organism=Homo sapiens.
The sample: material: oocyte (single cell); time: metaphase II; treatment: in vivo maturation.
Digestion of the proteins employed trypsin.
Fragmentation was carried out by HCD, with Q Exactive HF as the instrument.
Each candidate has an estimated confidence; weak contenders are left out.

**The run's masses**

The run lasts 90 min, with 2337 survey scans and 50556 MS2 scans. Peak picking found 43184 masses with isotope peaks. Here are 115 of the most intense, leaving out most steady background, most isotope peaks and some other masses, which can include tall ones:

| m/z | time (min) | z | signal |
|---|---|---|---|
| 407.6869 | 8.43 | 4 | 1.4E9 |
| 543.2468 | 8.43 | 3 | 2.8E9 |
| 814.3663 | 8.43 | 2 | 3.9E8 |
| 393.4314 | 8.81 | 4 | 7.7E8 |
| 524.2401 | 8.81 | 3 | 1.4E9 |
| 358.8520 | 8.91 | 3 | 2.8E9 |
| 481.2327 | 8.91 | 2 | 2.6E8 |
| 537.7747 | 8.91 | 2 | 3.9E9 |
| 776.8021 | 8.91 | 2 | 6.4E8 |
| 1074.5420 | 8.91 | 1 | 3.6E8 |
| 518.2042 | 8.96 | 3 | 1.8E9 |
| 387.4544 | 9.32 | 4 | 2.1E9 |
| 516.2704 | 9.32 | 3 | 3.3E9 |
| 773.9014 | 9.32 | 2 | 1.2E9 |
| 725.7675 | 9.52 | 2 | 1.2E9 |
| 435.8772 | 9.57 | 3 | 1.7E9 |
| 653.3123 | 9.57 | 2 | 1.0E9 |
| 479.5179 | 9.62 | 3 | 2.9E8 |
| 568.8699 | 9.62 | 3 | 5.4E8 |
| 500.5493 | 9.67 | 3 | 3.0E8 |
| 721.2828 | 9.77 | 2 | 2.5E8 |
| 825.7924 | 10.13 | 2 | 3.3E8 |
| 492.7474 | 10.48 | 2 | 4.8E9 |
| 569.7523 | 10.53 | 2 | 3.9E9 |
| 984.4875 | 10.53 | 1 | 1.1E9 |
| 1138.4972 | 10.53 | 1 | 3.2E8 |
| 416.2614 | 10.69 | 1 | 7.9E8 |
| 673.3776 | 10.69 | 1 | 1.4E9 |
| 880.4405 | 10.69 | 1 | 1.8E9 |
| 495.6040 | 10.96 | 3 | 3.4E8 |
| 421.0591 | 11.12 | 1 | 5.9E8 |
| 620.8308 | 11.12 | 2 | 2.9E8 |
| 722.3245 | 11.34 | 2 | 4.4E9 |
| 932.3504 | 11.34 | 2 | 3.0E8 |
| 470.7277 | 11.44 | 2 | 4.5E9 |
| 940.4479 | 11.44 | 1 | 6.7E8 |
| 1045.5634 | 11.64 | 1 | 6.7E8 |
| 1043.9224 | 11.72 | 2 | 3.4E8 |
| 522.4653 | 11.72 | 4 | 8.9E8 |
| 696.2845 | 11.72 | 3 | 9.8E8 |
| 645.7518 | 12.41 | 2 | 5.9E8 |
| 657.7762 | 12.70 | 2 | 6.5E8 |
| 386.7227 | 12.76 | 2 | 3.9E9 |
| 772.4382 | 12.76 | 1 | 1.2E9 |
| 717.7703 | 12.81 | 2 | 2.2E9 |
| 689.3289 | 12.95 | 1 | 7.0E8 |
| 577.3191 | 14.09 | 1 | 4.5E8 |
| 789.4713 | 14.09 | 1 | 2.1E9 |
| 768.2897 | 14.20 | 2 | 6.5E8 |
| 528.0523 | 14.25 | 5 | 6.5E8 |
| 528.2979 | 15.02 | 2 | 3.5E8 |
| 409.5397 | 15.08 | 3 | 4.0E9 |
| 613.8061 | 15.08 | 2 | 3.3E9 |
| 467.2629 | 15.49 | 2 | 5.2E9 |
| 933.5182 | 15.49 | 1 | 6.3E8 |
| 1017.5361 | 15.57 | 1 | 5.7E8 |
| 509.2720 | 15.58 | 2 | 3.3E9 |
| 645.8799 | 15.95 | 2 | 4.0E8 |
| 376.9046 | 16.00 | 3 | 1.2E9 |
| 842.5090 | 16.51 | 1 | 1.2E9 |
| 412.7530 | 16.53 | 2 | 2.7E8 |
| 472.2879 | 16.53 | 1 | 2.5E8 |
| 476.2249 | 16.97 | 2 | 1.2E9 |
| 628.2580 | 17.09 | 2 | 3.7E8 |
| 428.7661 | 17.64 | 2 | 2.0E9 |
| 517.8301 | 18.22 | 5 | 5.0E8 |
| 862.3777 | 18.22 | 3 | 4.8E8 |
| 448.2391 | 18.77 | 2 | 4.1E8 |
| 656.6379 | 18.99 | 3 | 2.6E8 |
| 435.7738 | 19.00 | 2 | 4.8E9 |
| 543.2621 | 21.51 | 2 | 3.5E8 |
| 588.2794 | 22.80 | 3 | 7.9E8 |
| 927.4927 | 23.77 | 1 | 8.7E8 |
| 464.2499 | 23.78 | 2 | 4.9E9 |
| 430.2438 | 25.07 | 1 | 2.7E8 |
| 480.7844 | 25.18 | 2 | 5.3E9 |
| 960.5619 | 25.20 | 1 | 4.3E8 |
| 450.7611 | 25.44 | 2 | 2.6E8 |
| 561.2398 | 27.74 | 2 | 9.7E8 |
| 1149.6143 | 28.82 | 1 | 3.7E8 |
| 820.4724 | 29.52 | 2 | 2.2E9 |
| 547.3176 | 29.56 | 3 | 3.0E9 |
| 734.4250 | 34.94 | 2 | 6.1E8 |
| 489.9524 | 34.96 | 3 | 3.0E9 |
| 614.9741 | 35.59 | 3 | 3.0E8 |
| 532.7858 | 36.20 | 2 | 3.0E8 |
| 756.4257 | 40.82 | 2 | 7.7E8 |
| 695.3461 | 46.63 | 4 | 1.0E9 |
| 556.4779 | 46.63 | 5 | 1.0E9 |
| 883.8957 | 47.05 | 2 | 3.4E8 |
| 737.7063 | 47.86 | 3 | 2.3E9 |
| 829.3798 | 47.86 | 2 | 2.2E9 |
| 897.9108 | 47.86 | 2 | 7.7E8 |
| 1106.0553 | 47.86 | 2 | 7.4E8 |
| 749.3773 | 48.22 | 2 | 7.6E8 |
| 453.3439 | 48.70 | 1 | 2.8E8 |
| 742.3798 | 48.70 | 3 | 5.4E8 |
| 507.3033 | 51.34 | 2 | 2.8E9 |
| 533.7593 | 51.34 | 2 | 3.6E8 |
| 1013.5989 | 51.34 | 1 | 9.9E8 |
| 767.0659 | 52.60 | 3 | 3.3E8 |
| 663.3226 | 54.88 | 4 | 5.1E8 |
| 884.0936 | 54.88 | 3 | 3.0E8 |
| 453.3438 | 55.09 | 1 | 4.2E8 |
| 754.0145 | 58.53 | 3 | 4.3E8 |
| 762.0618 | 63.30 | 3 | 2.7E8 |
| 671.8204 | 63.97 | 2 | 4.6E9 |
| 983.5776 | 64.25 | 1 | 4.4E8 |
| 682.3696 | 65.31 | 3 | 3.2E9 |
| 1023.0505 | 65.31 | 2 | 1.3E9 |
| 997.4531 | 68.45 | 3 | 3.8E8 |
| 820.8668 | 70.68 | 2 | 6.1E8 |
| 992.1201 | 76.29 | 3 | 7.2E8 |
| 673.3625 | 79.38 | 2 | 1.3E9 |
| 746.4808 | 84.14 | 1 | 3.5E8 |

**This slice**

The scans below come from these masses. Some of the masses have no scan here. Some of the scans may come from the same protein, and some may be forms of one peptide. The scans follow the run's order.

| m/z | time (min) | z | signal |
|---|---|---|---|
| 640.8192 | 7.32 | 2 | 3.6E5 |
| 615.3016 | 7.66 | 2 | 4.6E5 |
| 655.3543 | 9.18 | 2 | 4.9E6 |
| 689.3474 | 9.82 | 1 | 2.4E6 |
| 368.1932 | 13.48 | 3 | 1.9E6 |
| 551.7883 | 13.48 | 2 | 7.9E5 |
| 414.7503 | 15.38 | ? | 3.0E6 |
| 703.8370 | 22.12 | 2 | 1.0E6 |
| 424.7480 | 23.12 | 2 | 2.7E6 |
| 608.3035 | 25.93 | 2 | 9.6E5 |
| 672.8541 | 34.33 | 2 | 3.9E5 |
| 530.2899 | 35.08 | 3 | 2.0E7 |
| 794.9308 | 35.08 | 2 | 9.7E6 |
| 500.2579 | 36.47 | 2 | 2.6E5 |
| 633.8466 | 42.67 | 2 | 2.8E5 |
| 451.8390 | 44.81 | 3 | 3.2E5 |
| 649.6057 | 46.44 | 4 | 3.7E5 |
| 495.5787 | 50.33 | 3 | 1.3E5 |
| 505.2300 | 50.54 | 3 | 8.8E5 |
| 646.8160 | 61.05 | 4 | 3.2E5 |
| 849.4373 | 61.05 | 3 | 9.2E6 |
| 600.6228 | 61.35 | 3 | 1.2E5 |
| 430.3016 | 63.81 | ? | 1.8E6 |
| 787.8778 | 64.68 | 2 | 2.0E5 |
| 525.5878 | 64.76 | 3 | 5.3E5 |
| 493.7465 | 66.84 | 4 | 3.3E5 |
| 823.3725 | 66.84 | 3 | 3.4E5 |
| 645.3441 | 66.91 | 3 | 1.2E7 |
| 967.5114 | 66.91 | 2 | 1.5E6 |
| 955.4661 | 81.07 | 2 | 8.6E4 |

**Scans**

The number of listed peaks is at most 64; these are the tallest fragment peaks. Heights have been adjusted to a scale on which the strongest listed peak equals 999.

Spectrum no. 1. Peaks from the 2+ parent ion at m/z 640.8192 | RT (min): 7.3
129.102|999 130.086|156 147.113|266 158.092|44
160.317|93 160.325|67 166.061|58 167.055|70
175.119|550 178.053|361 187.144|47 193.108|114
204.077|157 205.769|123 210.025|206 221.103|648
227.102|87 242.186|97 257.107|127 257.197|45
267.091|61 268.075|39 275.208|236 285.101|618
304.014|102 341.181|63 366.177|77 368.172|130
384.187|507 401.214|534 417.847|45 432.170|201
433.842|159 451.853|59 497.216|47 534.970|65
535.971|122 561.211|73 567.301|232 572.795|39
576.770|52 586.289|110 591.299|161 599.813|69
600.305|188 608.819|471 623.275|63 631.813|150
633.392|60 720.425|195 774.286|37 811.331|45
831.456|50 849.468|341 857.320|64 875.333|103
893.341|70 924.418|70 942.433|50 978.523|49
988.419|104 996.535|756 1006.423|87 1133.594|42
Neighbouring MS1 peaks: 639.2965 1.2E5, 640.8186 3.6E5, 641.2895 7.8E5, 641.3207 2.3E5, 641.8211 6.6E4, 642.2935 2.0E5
Best hit: M(ox)HFESGSTLKK
Chance of being right: 0.99
Lower-ranked matches: -
Identified fragments: y1 147.11; y2 275.21; y6 633.39; y7 720.43; y8 849.47; y9 996.54; y10 1133.59; y10 2+ 567.30; b2 285.10; b3 432.17; b4 561.21; b8 893.34; b9 1006.42; y1-H2O 129.10; y1-NH3 130.09; y2-H2O 257.20; y8-H2O 831.46; y9-H2O 978.52; b2-CH4SO 221.10; b2-H2O 267.09; b3-CH4SO 368.17; b4-CH4SO 497.22; b7-H2O 774.29; b8-H2O 875.33; b9-CH4SO 942.43; b9-H2O 988.42; a2 257.11; precursor-CH4SO 2+ 608.82; precursor-H2O 2+ 631.81

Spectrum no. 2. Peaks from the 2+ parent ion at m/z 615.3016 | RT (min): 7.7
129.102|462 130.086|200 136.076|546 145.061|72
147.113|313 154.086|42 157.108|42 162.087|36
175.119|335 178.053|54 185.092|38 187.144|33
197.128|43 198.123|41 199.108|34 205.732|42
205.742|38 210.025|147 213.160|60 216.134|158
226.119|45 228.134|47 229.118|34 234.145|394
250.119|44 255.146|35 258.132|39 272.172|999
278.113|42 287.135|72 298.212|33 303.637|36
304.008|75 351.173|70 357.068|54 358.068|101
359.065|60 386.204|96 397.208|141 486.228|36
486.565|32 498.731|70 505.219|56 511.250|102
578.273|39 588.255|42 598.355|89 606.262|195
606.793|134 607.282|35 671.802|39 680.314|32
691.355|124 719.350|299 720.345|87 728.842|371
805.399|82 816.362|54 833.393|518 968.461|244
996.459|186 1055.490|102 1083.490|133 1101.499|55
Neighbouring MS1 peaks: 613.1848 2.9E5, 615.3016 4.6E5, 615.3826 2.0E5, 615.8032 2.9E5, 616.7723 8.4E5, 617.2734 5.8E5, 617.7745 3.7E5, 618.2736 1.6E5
Best hit: RSTC(cam)TINYSK
Chance of being right: 0.99
Lower-ranked matches: -
Identified fragments: y1 147.11; y2 234.15; y3 397.21; y4 511.25; b4 505.22; b5 606.26; b5 2+ 303.64; b6 719.35; b7 833.39; b8 996.46; b8 2+ 498.73; b9 1083.49; y1-H2O 129.10; y1-NH3 130.09; y2-H2O 216.13; y9-H2O 1055.49; b5-H2O 588.26; b6-H2O 2+ 351.17; b7-NH3 816.36; a5 578.27; a6 691.36; a7 805.40; a8 968.46; precursor-NH3 2+ 606.79; IN internal 228.13; NY-CO internal 250.12; NY internal 278.11; Imm-Y 136.08

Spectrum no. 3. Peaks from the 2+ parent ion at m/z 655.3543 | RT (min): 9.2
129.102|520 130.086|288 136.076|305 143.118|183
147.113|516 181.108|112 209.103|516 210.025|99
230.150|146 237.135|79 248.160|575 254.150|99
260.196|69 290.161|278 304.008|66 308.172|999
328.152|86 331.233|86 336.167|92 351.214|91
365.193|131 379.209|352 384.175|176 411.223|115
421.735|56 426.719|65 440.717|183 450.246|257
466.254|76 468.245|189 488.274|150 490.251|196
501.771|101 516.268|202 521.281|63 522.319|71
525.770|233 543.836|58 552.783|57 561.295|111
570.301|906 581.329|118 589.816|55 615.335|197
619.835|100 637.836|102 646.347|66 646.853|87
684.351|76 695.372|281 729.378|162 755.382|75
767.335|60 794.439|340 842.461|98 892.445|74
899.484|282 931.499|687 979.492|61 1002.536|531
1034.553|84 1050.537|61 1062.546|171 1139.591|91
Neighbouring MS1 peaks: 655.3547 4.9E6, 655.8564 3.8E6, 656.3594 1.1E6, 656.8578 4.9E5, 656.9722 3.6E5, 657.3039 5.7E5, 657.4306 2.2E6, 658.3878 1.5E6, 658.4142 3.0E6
Best hit: AVHAHVNLGYTK
Chance of being right: 0.99
Lower-ranked matches: -
Identified fragments: y1 147.11; y2 248.16; y3 411.22; y4 468.25; y5 581.33; y6 695.37; y7 794.44; y8 931.50; y8 2+ 466.25; y9 1002.54; y9 2+ 501.77; y10 1139.59; y10 2+ 570.30; y11 2+ 619.84; b3 308.17; b4 379.21; b5 516.27; b6 615.34; b7 729.38; b7 2+ 365.19; b8 842.46; b8 2+ 421.74; b9 899.48; b9 2+ 450.25; b10 1062.55; y1-H2O 129.10; y1-NH3 130.09; y2-H2O 230.15; y10-H2O 2+ 561.30; b3-H2O 290.16; a2 143.12; a4 351.21; a5 488.27; a10 1034.55; precursor-H2O 2+ 646.35; HA-CO internal 181.11; HA internal 209.10; VH internal 237.14; Imm-Y 136.08; precursor-H2O 2+ isotope 646.85

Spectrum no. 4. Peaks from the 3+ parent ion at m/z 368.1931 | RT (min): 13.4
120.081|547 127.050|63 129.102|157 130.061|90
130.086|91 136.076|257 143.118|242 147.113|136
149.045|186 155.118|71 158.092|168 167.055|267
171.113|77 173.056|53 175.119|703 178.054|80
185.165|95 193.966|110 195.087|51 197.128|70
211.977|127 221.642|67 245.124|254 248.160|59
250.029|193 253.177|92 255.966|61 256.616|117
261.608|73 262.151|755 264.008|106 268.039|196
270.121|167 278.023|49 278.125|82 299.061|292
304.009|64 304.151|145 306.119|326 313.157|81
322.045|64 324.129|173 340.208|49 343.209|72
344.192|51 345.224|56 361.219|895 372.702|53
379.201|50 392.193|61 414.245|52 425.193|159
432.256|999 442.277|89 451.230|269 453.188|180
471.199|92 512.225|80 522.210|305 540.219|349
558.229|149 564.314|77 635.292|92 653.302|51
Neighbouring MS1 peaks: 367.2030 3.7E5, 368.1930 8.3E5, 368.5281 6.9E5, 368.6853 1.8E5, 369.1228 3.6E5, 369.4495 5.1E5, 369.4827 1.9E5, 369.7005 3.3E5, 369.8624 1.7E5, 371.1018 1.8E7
Best hit: EGHFSIAVSR
Chance of being right: 0.99
Lower-ranked matches: -
Identified fragments: y1 175.12; y2 262.15; y3 361.22; y4 432.26; b3 324.13; b4 471.20; b5 558.23; y1-NH3 158.09; y2-NH3 245.12; y3-H2O 343.21; y3-NH3 344.19; y4-H2O 414.25; b3-H2O 306.12; b4-H2O 453.19; b5-H2O 540.22; b6-H2O 653.30; AV-CO internal 143.12; AV internal 171.11; GH internal 195.09; Imm-F 120.08

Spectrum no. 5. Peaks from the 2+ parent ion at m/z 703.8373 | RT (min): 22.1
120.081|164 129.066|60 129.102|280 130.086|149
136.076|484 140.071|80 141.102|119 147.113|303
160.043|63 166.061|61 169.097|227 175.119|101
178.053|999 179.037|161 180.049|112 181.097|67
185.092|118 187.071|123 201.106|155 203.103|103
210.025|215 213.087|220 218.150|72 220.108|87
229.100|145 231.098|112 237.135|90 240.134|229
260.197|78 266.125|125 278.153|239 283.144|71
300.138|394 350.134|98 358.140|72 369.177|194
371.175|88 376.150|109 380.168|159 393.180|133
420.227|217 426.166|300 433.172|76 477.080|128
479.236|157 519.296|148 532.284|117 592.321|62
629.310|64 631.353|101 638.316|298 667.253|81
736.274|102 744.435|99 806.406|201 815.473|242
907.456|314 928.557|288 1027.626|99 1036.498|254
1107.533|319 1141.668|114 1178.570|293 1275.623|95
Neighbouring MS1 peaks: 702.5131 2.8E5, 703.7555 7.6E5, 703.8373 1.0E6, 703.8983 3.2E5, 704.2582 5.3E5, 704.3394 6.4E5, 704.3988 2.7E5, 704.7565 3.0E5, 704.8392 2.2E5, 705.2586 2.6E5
Best hit: MPAAETTGEVC(cam)LK
Chance of being right: 0.99
Lower-ranked matches: -
Identified fragments: y1 147.11; y2 260.20; y3 420.23; y4 519.30; y7 806.41; y8 907.46; y9 1036.50; y10 1107.53; y11 1178.57; y12 1275.62; y12 2+ 638.32; b2 229.10; b3 300.14; b4 371.18; y1-H2O 129.10; y1-NH3 130.09; y12-H2O 2+ 629.31; a2 201.11; PAA internal 240.13; PAAE internal 369.18

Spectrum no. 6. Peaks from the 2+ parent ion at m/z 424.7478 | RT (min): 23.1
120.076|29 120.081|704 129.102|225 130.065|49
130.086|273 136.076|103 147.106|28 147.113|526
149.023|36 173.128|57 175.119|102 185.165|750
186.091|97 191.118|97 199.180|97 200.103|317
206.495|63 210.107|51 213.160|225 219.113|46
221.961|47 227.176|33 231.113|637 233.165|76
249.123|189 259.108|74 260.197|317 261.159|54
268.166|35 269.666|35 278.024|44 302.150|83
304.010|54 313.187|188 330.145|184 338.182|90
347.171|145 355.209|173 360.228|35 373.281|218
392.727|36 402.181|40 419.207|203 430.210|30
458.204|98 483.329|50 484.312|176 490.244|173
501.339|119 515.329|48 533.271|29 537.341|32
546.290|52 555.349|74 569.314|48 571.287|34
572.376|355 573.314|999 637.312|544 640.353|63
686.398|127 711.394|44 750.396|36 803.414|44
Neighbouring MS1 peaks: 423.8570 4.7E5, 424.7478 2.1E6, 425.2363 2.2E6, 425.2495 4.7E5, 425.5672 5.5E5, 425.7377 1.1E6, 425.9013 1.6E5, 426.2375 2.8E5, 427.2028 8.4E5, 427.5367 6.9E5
Best hit: EFAQIIK
Chance of being right: 0.99
Lower-ranked matches: -
Identified fragments: y1 147.11; y2 260.20; y3 373.28; y4 501.34; y5 572.38; y6 2+ 360.23; y1-H2O 129.10; y1-NH3 130.09; y4-H2O 483.33; y4-NH3 484.31; y5-NH3 555.35; b2-H2O 259.11; b3-H2O 330.15; b4-H2O 458.20; b5-H2O 571.29; a2 249.12; AQI internal 313.19; FAQ internal 347.17; Imm-F 120.08

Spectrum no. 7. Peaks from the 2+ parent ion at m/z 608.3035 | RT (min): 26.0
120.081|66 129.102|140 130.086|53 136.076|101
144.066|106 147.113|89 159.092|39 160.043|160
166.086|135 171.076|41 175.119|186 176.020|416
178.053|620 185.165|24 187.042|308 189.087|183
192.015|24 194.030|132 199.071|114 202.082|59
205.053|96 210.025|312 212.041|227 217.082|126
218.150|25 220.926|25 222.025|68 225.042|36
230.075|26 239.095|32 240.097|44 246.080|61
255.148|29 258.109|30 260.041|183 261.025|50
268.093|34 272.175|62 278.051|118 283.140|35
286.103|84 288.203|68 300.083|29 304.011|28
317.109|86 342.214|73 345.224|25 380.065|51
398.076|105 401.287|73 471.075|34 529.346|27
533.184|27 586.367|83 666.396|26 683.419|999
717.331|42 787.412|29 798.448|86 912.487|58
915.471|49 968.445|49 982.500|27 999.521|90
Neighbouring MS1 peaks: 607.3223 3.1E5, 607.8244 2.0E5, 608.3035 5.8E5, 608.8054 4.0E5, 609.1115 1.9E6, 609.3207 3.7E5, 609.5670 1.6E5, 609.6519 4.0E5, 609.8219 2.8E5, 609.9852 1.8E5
Best hit: DTSNDPGQLLR
Chance of being right: 0.99
Lower-ranked matches: -
Identified fragments: y1 175.12; y2 288.20; y3 401.29; y4 529.35; y5 586.37; y6 683.42; y6 2+ 342.21; y7 798.45; y8 912.49; y9 999.52; b2 217.08; b5 533.18; y6-NH3 666.40; y9-NH3 982.50; b2-H2O 199.07; b3-H2O 286.10; a2 189.09; PGQ internal 283.14; SND internal 317.11

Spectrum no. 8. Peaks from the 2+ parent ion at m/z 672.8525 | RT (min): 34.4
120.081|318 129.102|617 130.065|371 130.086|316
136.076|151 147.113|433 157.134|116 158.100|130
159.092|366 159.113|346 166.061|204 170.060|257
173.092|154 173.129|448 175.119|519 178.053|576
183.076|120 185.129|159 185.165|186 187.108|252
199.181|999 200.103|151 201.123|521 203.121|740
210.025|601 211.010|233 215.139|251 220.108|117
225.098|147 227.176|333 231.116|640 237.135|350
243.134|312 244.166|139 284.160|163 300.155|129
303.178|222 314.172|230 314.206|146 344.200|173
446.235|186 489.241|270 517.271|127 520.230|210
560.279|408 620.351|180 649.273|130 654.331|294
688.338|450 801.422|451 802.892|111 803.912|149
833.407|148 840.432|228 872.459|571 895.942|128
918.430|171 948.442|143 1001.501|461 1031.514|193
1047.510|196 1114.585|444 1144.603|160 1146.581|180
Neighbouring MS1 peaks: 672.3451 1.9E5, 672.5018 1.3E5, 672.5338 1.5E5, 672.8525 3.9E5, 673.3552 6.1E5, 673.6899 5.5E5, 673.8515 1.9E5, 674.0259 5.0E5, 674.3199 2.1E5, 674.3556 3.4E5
Best hit: MVLEALQAGEQR
Chance of being right: 0.99
Lower-ranked matches: -
Identified fragments: y1 175.12; y2 303.18; y4 489.24; y5 560.28; y6 688.34; y7 801.42; y8 872.46; y9 1001.50; y10 1114.59; b2 231.12; b3 344.20; a2 203.12; LEA internal 314.17
Probably co-isolated: LISVETDIVVDHYKEEK [z=3] - y1 147.11; b2 227.18; b3 314.21; y7 948.44; y8 1047.51; y9 1146.58

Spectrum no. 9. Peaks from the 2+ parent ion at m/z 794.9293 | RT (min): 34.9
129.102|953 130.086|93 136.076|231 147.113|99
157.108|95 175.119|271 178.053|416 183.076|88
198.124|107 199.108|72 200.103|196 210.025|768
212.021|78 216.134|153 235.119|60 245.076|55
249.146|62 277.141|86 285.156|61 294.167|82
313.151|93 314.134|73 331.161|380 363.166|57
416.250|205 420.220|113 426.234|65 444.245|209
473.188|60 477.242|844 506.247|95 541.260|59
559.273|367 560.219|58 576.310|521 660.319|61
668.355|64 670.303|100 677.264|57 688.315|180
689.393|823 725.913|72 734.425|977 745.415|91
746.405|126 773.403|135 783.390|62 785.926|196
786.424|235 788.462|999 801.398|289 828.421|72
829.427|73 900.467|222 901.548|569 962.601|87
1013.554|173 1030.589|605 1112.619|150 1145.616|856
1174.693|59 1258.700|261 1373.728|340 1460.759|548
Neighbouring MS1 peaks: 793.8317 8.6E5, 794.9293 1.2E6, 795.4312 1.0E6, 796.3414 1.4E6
Best hit: KSDIDEIVLVGGSTR
Chance of being right: 0.99
Lower-ranked matches: -
Identified fragments: y1 175.12; y4 420.22; y5 477.24; y6 576.31; y7 689.39; y8 788.46; y9 901.55; y10 1030.59; y11 1145.62; y12 1258.70; y13 1373.73; y14 1460.76; b2 216.13; b3 331.16; b4 444.25; b5 559.27; b6 688.32; b7 801.40; b8 900.47; b9 1013.55; b10 1112.62; y1-H2O 157.11; b2-H2O 198.12; b2-NH3 199.11; b3-H2O 313.15; b3-NH3 314.13; b4-H2O 426.23; b5-H2O 541.26; b6-H2O 670.30; b7-H2O 783.39; a4 416.25; a6 660.32; a7 773.40; precursor-H2O 2+ 785.93; precursor-NH3 2+ 786.42; DE internal 245.08; DIDE internal 473.19

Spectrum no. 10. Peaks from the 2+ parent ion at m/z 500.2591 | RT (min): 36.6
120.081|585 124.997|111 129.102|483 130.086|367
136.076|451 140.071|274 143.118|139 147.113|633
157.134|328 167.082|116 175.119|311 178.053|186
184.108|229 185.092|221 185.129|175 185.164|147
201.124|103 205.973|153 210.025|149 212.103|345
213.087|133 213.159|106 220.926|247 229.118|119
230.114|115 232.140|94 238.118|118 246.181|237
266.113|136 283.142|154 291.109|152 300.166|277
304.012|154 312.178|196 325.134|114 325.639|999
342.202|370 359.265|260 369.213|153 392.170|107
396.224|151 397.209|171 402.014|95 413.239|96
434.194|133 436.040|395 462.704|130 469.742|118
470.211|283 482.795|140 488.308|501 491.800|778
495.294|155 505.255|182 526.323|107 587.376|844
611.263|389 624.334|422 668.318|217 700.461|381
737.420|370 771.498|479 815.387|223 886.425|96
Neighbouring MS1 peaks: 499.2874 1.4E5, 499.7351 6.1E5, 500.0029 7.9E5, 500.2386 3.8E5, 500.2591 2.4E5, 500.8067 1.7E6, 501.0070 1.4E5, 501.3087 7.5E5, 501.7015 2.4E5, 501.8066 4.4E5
Best hit: LAFYLC(cam)GR
Chance of being right: 0.99
Lower-ranked matches: -
Identified fragments: y1 175.12; y2 232.14; y3 392.17; y4 505.26; y5 668.32; y6 815.39; y7 886.43; b2 185.13; a2 157.13; Imm-F 120.08; Imm-Y 136.08

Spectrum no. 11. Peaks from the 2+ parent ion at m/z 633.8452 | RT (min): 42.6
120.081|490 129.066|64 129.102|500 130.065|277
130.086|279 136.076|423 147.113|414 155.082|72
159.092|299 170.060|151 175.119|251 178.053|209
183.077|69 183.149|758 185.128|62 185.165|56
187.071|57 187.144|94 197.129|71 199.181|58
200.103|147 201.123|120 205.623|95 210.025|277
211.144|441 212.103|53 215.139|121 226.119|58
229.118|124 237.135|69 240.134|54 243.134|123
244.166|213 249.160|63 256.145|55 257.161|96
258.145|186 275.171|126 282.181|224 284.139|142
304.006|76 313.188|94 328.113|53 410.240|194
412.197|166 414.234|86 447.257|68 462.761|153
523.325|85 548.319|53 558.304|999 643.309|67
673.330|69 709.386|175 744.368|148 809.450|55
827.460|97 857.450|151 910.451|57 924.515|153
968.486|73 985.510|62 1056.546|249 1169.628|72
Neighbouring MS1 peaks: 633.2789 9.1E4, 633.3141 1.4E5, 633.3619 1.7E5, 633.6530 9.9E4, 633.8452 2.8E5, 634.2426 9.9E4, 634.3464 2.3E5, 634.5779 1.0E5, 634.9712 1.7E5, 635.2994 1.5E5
Best hit: PLAQLADPWQK
Chance of being right: 0.99
Lower-ranked matches: -
Identified fragments: y1 147.11; y2 275.17; y4 558.30; y5 673.33; y6 744.37; y7 857.45; y8 985.51; y9 1056.55; y10 1169.63; b2 211.14; b3 282.18; b4 410.24; b5 523.33; b7 709.39; y1-H2O 129.10; y1-NH3 130.09; y2-H2O 257.16; y2-NH3 258.15; y8-NH3 968.49; a2 183.15; LA internal 185.13; AD internal 187.07; AQ internal 200.10; PW-CO internal 256.15; PW internal 284.14; LAQ internal 313.19; PWQ internal 412.20; Imm-W 159.09

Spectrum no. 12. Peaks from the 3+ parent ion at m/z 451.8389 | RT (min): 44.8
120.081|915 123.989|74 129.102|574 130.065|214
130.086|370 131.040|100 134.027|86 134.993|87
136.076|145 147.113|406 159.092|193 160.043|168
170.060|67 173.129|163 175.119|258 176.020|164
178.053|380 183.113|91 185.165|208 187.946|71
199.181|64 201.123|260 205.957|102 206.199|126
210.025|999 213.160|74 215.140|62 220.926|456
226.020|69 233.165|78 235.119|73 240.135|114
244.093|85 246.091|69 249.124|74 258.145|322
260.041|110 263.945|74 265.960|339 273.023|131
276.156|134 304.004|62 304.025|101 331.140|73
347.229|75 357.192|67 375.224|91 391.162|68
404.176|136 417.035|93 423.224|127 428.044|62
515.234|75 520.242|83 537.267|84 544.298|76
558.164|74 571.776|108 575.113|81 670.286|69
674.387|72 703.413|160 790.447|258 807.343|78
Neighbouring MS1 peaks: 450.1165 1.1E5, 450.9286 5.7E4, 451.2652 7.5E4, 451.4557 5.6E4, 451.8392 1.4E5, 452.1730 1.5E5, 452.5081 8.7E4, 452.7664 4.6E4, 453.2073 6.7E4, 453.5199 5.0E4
Best hit: MNEFLENFEK and an iron(III) ion in place of three protons (+52.911 Da), position not fixed by the fragments
Chance of being right: 0.90
Lower-ranked matches: -
Identified fragments: y1 147.11; y2 276.16; y3 423.22; y4 537.27; b2 246.09; b3 428.04; b4 575.11; y1-H2O 129.10; y1-NH3 130.09; y2-H2O 258.15; y4-NH3 520.24; ENF internal 391.16; Imm-F 120.08

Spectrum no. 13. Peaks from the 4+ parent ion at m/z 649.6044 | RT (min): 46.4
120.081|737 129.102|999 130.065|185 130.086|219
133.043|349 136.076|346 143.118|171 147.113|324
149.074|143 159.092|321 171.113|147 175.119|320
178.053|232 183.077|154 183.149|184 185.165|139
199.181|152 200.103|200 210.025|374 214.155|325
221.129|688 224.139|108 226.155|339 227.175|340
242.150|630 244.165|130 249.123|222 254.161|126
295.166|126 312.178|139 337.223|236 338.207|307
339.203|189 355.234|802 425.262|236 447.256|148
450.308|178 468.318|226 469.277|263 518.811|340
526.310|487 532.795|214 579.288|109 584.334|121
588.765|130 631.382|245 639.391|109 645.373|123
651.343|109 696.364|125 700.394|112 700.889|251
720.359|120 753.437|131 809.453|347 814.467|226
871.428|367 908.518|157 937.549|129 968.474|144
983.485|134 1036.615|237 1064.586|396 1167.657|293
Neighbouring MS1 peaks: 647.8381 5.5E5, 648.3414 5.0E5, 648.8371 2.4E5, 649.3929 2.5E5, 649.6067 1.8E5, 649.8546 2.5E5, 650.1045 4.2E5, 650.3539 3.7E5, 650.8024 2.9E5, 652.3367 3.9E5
Best hit: TFEDKVTFPLQPKPDVNLTIHR
Chance of being right: 0.99
Lower-ranked matches: -
Identified fragments: y1 175.12; y2 312.18; y3 425.26; y4 526.31; y5 639.39; y6 753.44; y9 1064.59; y9 2+ 532.80; y11 2+ 645.37; y14 2+ 814.47; b2 249.12; b6 720.36; b8 968.47; y12-H2O 2+ 700.39; y12-NH3 2+ 700.89; a2 221.13; PLQ internal 339.20; PKPDVN internal 651.34; Imm-F 120.08

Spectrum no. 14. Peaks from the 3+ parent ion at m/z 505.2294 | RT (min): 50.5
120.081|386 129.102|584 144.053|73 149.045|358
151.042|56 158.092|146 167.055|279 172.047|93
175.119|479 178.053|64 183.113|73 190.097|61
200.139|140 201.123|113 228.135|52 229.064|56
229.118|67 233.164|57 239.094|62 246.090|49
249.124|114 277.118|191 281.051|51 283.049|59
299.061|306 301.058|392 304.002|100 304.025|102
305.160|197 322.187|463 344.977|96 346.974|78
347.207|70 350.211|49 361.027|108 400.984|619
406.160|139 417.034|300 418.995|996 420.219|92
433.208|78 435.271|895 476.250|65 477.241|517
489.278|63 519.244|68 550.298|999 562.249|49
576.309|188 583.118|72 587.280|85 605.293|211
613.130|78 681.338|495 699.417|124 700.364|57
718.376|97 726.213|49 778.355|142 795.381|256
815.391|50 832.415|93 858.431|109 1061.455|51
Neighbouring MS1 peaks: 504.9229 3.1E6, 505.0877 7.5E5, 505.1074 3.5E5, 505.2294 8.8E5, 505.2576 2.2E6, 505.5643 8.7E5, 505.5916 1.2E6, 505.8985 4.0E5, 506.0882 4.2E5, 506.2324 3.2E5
Best hit: SDIDEIVLVGGSTR plus an iron(III) ion in place of three protons (+52.911 Da), site not determined
Chance of being right: 0.40
Lower-ranked matches: -
Identified fragments: y1 175.12; y4 420.22; y5 477.24; y6 576.31; b5 613.13; b6 726.21; y1-NH3 158.09

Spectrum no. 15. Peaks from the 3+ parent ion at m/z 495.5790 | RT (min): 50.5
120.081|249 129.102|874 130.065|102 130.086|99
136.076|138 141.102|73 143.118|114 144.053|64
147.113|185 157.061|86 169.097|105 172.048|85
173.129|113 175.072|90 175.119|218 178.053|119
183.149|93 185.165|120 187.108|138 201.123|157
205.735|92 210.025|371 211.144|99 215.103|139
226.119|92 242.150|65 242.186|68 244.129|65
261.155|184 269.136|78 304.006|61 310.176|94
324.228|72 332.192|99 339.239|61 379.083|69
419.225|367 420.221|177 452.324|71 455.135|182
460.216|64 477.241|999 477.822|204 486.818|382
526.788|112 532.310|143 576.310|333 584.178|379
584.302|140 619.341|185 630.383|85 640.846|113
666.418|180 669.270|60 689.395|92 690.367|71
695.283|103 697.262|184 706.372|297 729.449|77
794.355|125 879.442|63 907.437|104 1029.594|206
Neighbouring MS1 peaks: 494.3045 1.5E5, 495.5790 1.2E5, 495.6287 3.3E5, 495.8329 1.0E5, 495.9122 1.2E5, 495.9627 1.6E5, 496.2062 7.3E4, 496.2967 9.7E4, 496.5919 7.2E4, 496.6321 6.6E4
Against scan 9, this peptide measures about 104.13 Da lighter. The peaks in common include scan 9's y1, y4, y5, y6 and y7. Moved by the same mass: that scan's b5 to 455.14 (b4 here), b6 to 584.18 (b5 here), b7 to 697.26 (b6 here).
Best hit: SDIDEIVLVGGSTR and an aluminium ion in place of three protons (+23.958 Da), position not fixed by the fragments
Chance of being right: 0.90
Lower-ranked matches: -
Identified fragments: y1 175.12; y4 420.22; y5 477.24; y6 576.31; y7 689.40; b4 455.14; b5 584.18; b6 697.26; y5-NH3 460.22; a2 175.07; a6 669.27

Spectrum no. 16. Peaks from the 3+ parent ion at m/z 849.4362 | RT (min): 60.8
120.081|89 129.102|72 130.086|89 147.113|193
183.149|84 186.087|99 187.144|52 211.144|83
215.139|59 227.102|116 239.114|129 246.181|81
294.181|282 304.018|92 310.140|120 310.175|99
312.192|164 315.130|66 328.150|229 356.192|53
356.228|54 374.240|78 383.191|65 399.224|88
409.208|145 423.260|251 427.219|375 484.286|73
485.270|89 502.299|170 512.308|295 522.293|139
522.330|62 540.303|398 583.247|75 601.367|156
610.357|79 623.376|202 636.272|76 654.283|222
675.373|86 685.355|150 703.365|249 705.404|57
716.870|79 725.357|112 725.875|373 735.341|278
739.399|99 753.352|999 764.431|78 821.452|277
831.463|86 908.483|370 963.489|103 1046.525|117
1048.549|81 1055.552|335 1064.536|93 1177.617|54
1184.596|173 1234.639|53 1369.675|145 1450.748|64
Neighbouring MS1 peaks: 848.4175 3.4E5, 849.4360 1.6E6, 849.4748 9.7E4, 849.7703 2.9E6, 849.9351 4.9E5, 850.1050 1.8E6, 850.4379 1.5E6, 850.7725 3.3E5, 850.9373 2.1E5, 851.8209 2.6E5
Best hit: THTQDAVPLTLGQEFSGYVQQVK
Chance of being right: 0.99
Lower-ranked matches: -
Identified fragments: y1 147.11; y2 246.18; y3 374.24; y4 502.30; y5 601.37; y6 764.43; y7 821.45; y8 908.48; y9 1055.55; y10 1184.60; y12 1369.68; b2 239.11; b5 583.25; b6 654.28; b7 753.35; b9 963.49; b10 1064.54; b11 1177.62; b12 1234.64; y1-H2O 129.10; y1-NH3 130.09; y3-H2O 356.23; y4-H2O 484.29; y4-NH3 485.27; b6-H2O 636.27; b7-H2O 735.34; b10-H2O 1046.53; a7 725.36; PL-CO internal 183.15; GQ internal 186.09; LT-CO internal 187.14; PL internal 211.14; LT internal 215.14; PLT-H2O internal 294.18; PLT internal 312.19; QDA internal 315.13; VQQ internal 356.19; DAVP internal 383.19; PLTLGQ internal 610.36; Imm-F 120.08

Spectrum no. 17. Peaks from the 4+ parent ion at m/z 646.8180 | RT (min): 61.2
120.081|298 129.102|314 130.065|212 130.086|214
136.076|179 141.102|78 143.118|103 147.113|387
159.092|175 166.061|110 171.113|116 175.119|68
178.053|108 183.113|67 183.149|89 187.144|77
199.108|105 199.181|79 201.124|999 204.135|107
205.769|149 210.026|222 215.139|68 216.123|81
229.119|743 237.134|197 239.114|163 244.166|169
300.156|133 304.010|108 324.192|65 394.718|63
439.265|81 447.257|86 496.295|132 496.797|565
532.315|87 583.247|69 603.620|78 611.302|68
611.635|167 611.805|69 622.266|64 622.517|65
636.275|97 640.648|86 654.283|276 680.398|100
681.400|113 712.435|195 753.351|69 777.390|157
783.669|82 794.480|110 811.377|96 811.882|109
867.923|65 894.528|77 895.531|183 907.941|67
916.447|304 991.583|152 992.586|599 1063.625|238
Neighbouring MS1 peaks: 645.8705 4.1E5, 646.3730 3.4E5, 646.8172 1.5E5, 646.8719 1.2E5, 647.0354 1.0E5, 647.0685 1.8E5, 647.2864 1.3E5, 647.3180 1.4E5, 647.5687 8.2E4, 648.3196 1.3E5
Best hit: THTQDAVPLTLGQEFSGYVQQVK + a potassium ion in place of a proton (+37.956 Da) (site open)
Chance of being right: 0.40
Lower-ranked matches: -
Identified fragments: y1 147.11; y14 2+ 811.38; y15 2+ 867.92; y16 2+ 916.45; b2 239.11; b5 583.25; b6 654.28; b7 753.35; y1-H2O 129.10; y1-NH3 130.09; y16-NH3 2+ 907.94; b6-H2O 636.28; Imm-F 120.08; Imm-Y 136.08; y14 2+ isotope 811.88

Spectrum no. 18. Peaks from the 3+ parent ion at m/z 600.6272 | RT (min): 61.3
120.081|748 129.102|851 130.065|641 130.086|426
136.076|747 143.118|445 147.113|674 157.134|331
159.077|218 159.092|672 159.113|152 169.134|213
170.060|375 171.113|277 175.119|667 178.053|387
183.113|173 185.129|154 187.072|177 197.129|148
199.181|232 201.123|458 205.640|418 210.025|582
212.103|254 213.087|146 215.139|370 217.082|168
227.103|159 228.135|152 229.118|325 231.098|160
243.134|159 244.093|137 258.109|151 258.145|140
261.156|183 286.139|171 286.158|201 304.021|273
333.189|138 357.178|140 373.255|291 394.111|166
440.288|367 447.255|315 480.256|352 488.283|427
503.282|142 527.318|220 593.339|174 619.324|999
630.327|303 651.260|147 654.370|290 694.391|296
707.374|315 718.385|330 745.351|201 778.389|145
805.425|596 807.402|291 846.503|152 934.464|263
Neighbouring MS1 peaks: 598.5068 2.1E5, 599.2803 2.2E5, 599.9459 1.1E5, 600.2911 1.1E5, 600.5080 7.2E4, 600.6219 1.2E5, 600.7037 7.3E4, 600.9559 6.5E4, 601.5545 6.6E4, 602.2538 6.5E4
Best hit: YTEGAELTESVMDVVR picked at isotope +1
Chance of being right: 0.99
Lower-ranked matches: -
Identified fragments: y1 175.12; y3 373.26; y4 488.28; y5 619.32; y6 718.39; y7 805.43; y8 934.46; b6 651.26; EGA internal 258.11; Imm-Y 136.08

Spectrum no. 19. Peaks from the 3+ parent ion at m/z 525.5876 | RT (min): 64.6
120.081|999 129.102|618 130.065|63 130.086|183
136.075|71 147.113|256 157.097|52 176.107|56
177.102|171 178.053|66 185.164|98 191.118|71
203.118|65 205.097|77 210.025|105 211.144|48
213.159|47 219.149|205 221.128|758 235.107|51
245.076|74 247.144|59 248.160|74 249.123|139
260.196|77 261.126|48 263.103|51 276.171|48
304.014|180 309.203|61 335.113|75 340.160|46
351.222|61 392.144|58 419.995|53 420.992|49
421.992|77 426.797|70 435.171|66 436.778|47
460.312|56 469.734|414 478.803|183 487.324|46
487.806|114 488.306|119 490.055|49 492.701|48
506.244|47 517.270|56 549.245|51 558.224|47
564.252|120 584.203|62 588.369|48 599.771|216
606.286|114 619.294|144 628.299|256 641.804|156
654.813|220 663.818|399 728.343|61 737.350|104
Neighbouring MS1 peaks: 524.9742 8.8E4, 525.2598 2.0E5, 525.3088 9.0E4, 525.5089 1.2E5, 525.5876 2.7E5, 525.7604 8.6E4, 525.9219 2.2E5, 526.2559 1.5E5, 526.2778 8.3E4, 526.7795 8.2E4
Best hit: TFAPEEISAMVLTK and a calcium ion in place of two protons (+37.947 Da), position not fixed by the fragments
Chance of being right: 0.90
Lower-ranked matches: -
Identified fragments: y1 147.11; y2 248.16; y4 460.31; y11 2+ 628.30; y12 2+ 663.82; y13 2+ 737.35; b2 249.12; b5 584.20; y1-H2O 129.10; y1-NH3 130.09; y11-H2O 2+ 619.29; y12-H2O 2+ 654.81; y13-H2O 2+ 728.34; a2 221.13; VL-CO internal 185.16; VL internal 213.16; Imm-F 120.08

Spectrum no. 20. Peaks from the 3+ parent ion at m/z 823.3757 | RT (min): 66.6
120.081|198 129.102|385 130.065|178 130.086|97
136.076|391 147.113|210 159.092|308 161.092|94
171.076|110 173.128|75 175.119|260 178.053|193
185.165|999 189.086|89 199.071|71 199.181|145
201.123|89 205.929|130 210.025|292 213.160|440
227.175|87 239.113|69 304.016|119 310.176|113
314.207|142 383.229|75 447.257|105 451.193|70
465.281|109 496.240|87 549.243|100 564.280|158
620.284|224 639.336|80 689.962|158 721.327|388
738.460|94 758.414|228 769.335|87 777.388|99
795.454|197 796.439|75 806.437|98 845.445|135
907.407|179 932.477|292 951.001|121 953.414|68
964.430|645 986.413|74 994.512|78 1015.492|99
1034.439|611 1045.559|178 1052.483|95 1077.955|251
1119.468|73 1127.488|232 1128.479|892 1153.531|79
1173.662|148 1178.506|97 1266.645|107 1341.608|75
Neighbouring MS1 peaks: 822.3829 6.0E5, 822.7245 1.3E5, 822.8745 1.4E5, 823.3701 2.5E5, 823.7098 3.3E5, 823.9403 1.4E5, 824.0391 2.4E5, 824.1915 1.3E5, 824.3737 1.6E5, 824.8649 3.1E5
Best hit: unknown

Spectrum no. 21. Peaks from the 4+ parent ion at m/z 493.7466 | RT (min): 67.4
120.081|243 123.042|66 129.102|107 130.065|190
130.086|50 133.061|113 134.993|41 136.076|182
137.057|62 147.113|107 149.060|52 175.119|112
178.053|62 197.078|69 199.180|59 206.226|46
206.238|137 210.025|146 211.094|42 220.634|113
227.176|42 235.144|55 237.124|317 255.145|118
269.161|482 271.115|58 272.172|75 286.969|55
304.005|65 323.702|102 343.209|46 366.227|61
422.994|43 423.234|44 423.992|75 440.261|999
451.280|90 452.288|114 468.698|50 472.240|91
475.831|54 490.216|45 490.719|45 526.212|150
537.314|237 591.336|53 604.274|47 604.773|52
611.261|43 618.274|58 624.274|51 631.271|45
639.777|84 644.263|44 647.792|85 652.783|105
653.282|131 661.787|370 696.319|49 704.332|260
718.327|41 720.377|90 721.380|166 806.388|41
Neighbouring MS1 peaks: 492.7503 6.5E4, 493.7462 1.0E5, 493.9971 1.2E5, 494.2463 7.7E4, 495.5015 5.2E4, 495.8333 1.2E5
Best hit: DNHLLGTFDLTGIPPAPR with a calcium ion in place of two protons (+37.947 Da) (unlocalised)
Chance of being right: 0.40
Lower-ranked matches: -
Identified fragments: y1 175.12; y2 272.17; y3 343.21; y4 440.26; y4 2+ 220.63; y5 537.31; y5 2+ 269.16; b8 2+ 468.70; b9 2+ 526.21; b12 2+ 661.79; b13 2+ 718.33; y2-NH3 255.15; y4-NH3 423.23; b11-H2O 2+ 624.27; b12-H2O 2+ 652.78; LL-CO internal 199.18; LL internal 227.18; Imm-F 120.08; b12-H2O 2+ isotope 653.28

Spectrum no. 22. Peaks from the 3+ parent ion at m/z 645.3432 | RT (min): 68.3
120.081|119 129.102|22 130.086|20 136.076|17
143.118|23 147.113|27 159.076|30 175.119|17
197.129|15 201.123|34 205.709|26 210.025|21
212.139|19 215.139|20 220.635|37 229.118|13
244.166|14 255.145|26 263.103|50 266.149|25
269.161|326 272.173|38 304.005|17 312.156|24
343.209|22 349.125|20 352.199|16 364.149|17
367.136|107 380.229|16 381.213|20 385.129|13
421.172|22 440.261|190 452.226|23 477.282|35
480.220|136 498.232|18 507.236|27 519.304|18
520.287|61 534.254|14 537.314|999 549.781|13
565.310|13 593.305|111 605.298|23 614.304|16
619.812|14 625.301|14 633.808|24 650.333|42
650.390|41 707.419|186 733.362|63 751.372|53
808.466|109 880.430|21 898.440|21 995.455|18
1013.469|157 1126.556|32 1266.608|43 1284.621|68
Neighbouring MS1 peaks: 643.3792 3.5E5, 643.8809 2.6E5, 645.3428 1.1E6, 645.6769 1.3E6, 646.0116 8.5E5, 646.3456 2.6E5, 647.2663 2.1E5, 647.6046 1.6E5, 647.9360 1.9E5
Best hit: DNHLLGTFDLTGIPPAPR
Chance of being right: 0.99
Lower-ranked matches: -
Identified fragments: y1 175.12; y2 272.17; y3 343.21; y4 440.26; y4 2+ 220.64; y5 537.31; y5 2+ 269.16; y7 707.42; y8 808.47; b3 367.14; b4 480.22; b5 593.31; b7 751.37; b8 898.44; b9 1013.47; b9 2+ 507.24; b10 1126.56; b11 2+ 614.30; b12 1284.62; y2-NH3 255.15; y5-NH3 520.29; b3-H2O 349.13; b7-H2O 733.36; b8-H2O 880.43; b9-H2O 995.46; b9-H2O 2+ 498.23; b11-H2O 2+ 605.30; b12-H2O 1266.61; b12-H2O 2+ 633.81; a4 452.23; a5 565.31; GT internal 159.08; LT-H2O internal 197.13; DL-CO internal 201.12; LT internal 215.14; DL internal 229.12; FD internal 263.10; PPA internal 266.15; TFD internal 364.15; GTFD internal 421.17; Imm-F 120.08

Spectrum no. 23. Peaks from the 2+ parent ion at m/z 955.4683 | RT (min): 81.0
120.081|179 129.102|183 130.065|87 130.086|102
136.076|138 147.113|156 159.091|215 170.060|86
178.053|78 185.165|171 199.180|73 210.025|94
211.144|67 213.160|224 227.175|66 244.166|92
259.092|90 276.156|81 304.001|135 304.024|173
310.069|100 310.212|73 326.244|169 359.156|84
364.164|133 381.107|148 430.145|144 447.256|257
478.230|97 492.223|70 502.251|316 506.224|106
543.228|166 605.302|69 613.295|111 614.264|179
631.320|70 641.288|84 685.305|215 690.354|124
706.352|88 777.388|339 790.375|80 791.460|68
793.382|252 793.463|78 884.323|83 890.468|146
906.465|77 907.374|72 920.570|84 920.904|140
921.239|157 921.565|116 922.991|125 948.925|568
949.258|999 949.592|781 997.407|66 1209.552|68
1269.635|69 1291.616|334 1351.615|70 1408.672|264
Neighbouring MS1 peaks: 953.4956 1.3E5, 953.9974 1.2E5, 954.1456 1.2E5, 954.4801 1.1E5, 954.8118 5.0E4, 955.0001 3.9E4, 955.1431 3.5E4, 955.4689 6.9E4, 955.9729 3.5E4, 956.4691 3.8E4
Best hit: SDVGFLPPFPTLDPEEK + a sodium ion in place of a proton (+21.982 Da) (site open)
Chance of being right: 0.40
Lower-ranked matches: -
Identified fragments: y1 147.11; y2 276.16; y4 502.25; y11 1291.62; b4 359.16; b5 506.22; b13 1408.67; y1-H2O 129.10; y1-NH3 130.09; a5 478.23; Imm-F 120.08

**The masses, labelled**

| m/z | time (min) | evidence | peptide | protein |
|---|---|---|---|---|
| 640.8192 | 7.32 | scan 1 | M(ox)HFESGSTLKK | UCHL3 |
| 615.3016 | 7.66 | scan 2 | RSTC(cam)TINYSK | ALDH7A1 |
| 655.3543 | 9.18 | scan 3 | AVHAHVNLGYTK | NIPSNAP3A |
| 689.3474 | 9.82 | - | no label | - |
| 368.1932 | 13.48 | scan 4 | EGHFSIAVSR | ZP4 |
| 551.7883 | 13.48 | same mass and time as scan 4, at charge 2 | EGHFSIAVSR | ZP4 |
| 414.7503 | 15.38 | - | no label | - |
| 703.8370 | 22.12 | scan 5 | MPAAETTGEVC(cam)LK | VWA5A |
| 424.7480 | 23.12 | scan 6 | EFAQIIK | FH (or a close relative) |
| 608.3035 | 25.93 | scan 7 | DTSNDPGQLLR | OTULIN |
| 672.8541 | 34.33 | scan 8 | MVLEALQAGEQR | H1-8 |
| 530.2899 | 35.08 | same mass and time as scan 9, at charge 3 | KSDIDEIVLVGGSTR | HSPA5 |
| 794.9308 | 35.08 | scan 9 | KSDIDEIVLVGGSTR | HSPA5 |
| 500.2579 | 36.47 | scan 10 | LAFYLC(cam)GR | GIT2 (or a close relative) |
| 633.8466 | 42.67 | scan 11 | PLAQLADPWQK | RPS6KA3 |
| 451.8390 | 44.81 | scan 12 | MNEFLENFEK with an iron(III) ion in place of three protons (+52.911 Da) (unlocalised) | NIPSNAP3A |
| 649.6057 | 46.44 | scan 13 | TFEDKVTFPLQPKPDVNLTIHR | VWA5A |
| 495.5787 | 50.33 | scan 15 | SDIDEIVLVGGSTR plus an aluminium ion in place of three protons (+23.958 Da), site not determined | HSPA5 |
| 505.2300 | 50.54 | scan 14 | SDIDEIVLVGGSTR and an iron(III) ion in place of three protons (+52.911 Da), position not fixed by the fragments (only a guess) | HSPA5, if the peptide is right |
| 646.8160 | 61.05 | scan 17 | THTQDAVPLTLGQEFSGYVQQVK with a potassium ion in place of a proton (+37.956 Da) (unlocalised) (only a guess) | FH, if the peptide is right |
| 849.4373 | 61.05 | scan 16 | THTQDAVPLTLGQEFSGYVQQVK | FH |
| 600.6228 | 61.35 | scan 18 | YTEGAELTESVMDVVR picked at isotope +1 | TUBB8B |
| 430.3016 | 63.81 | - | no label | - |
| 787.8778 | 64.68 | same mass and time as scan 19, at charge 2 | TFAPEEISAMVLTK plus a calcium ion in place of two protons (+37.947 Da), site not determined | HSPA5 |
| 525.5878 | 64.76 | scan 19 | TFAPEEISAMVLTK, carrying a calcium ion in place of two protons (+37.947 Da) at an undetermined site | HSPA5 |
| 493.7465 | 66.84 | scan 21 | DNHLLGTFDLTGIPPAPR and a calcium ion in place of two protons (+37.947 Da), position not fixed by the fragments (only a guess) | HSPA5, if the peptide is right |
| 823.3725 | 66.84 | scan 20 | no label | - |
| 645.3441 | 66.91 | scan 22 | DNHLLGTFDLTGIPPAPR | HSPA5 |
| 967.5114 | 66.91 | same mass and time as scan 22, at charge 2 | DNHLLGTFDLTGIPPAPR | HSPA5 |
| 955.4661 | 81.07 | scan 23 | SDVGFLPPFPTLDPEEK + a sodium ion in place of a proton (+21.982 Da) (site open) (only a guess) | AFM, if the peptide is right |

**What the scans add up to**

- Scans 3 and 12: 2 peptides of Protein NipSnap homolog 3A (NIPSNAP3A, Q9UFN0). These scans cover residues 49-58 and 168-179 of its 247 residues.
- Scans 5 and 13: 2 peptides of von Willebrand factor A domain-containing protein 5A (VWA5A, O00534). These scans cover residues 507-519 and 526-547 of its 786 residues.
- Scans 6 and 16: 2 peptides of Fumarate hydratase, mitochondrial (FH, P07954). These scans cover residues 224-230 and 234-256 of its 510 residues. 1 of the peptides could also come from a close relative. Scan 17 may belong here too.
- Scans 9, 15, 19 and 22: 4 peptides of Endoplasmic reticulum chaperone BiP (HSPA5, P11021). These scans cover residues 139-152, 353-367 and 475-492 of its 654 residues. Scans 14 and 21 may belong here too.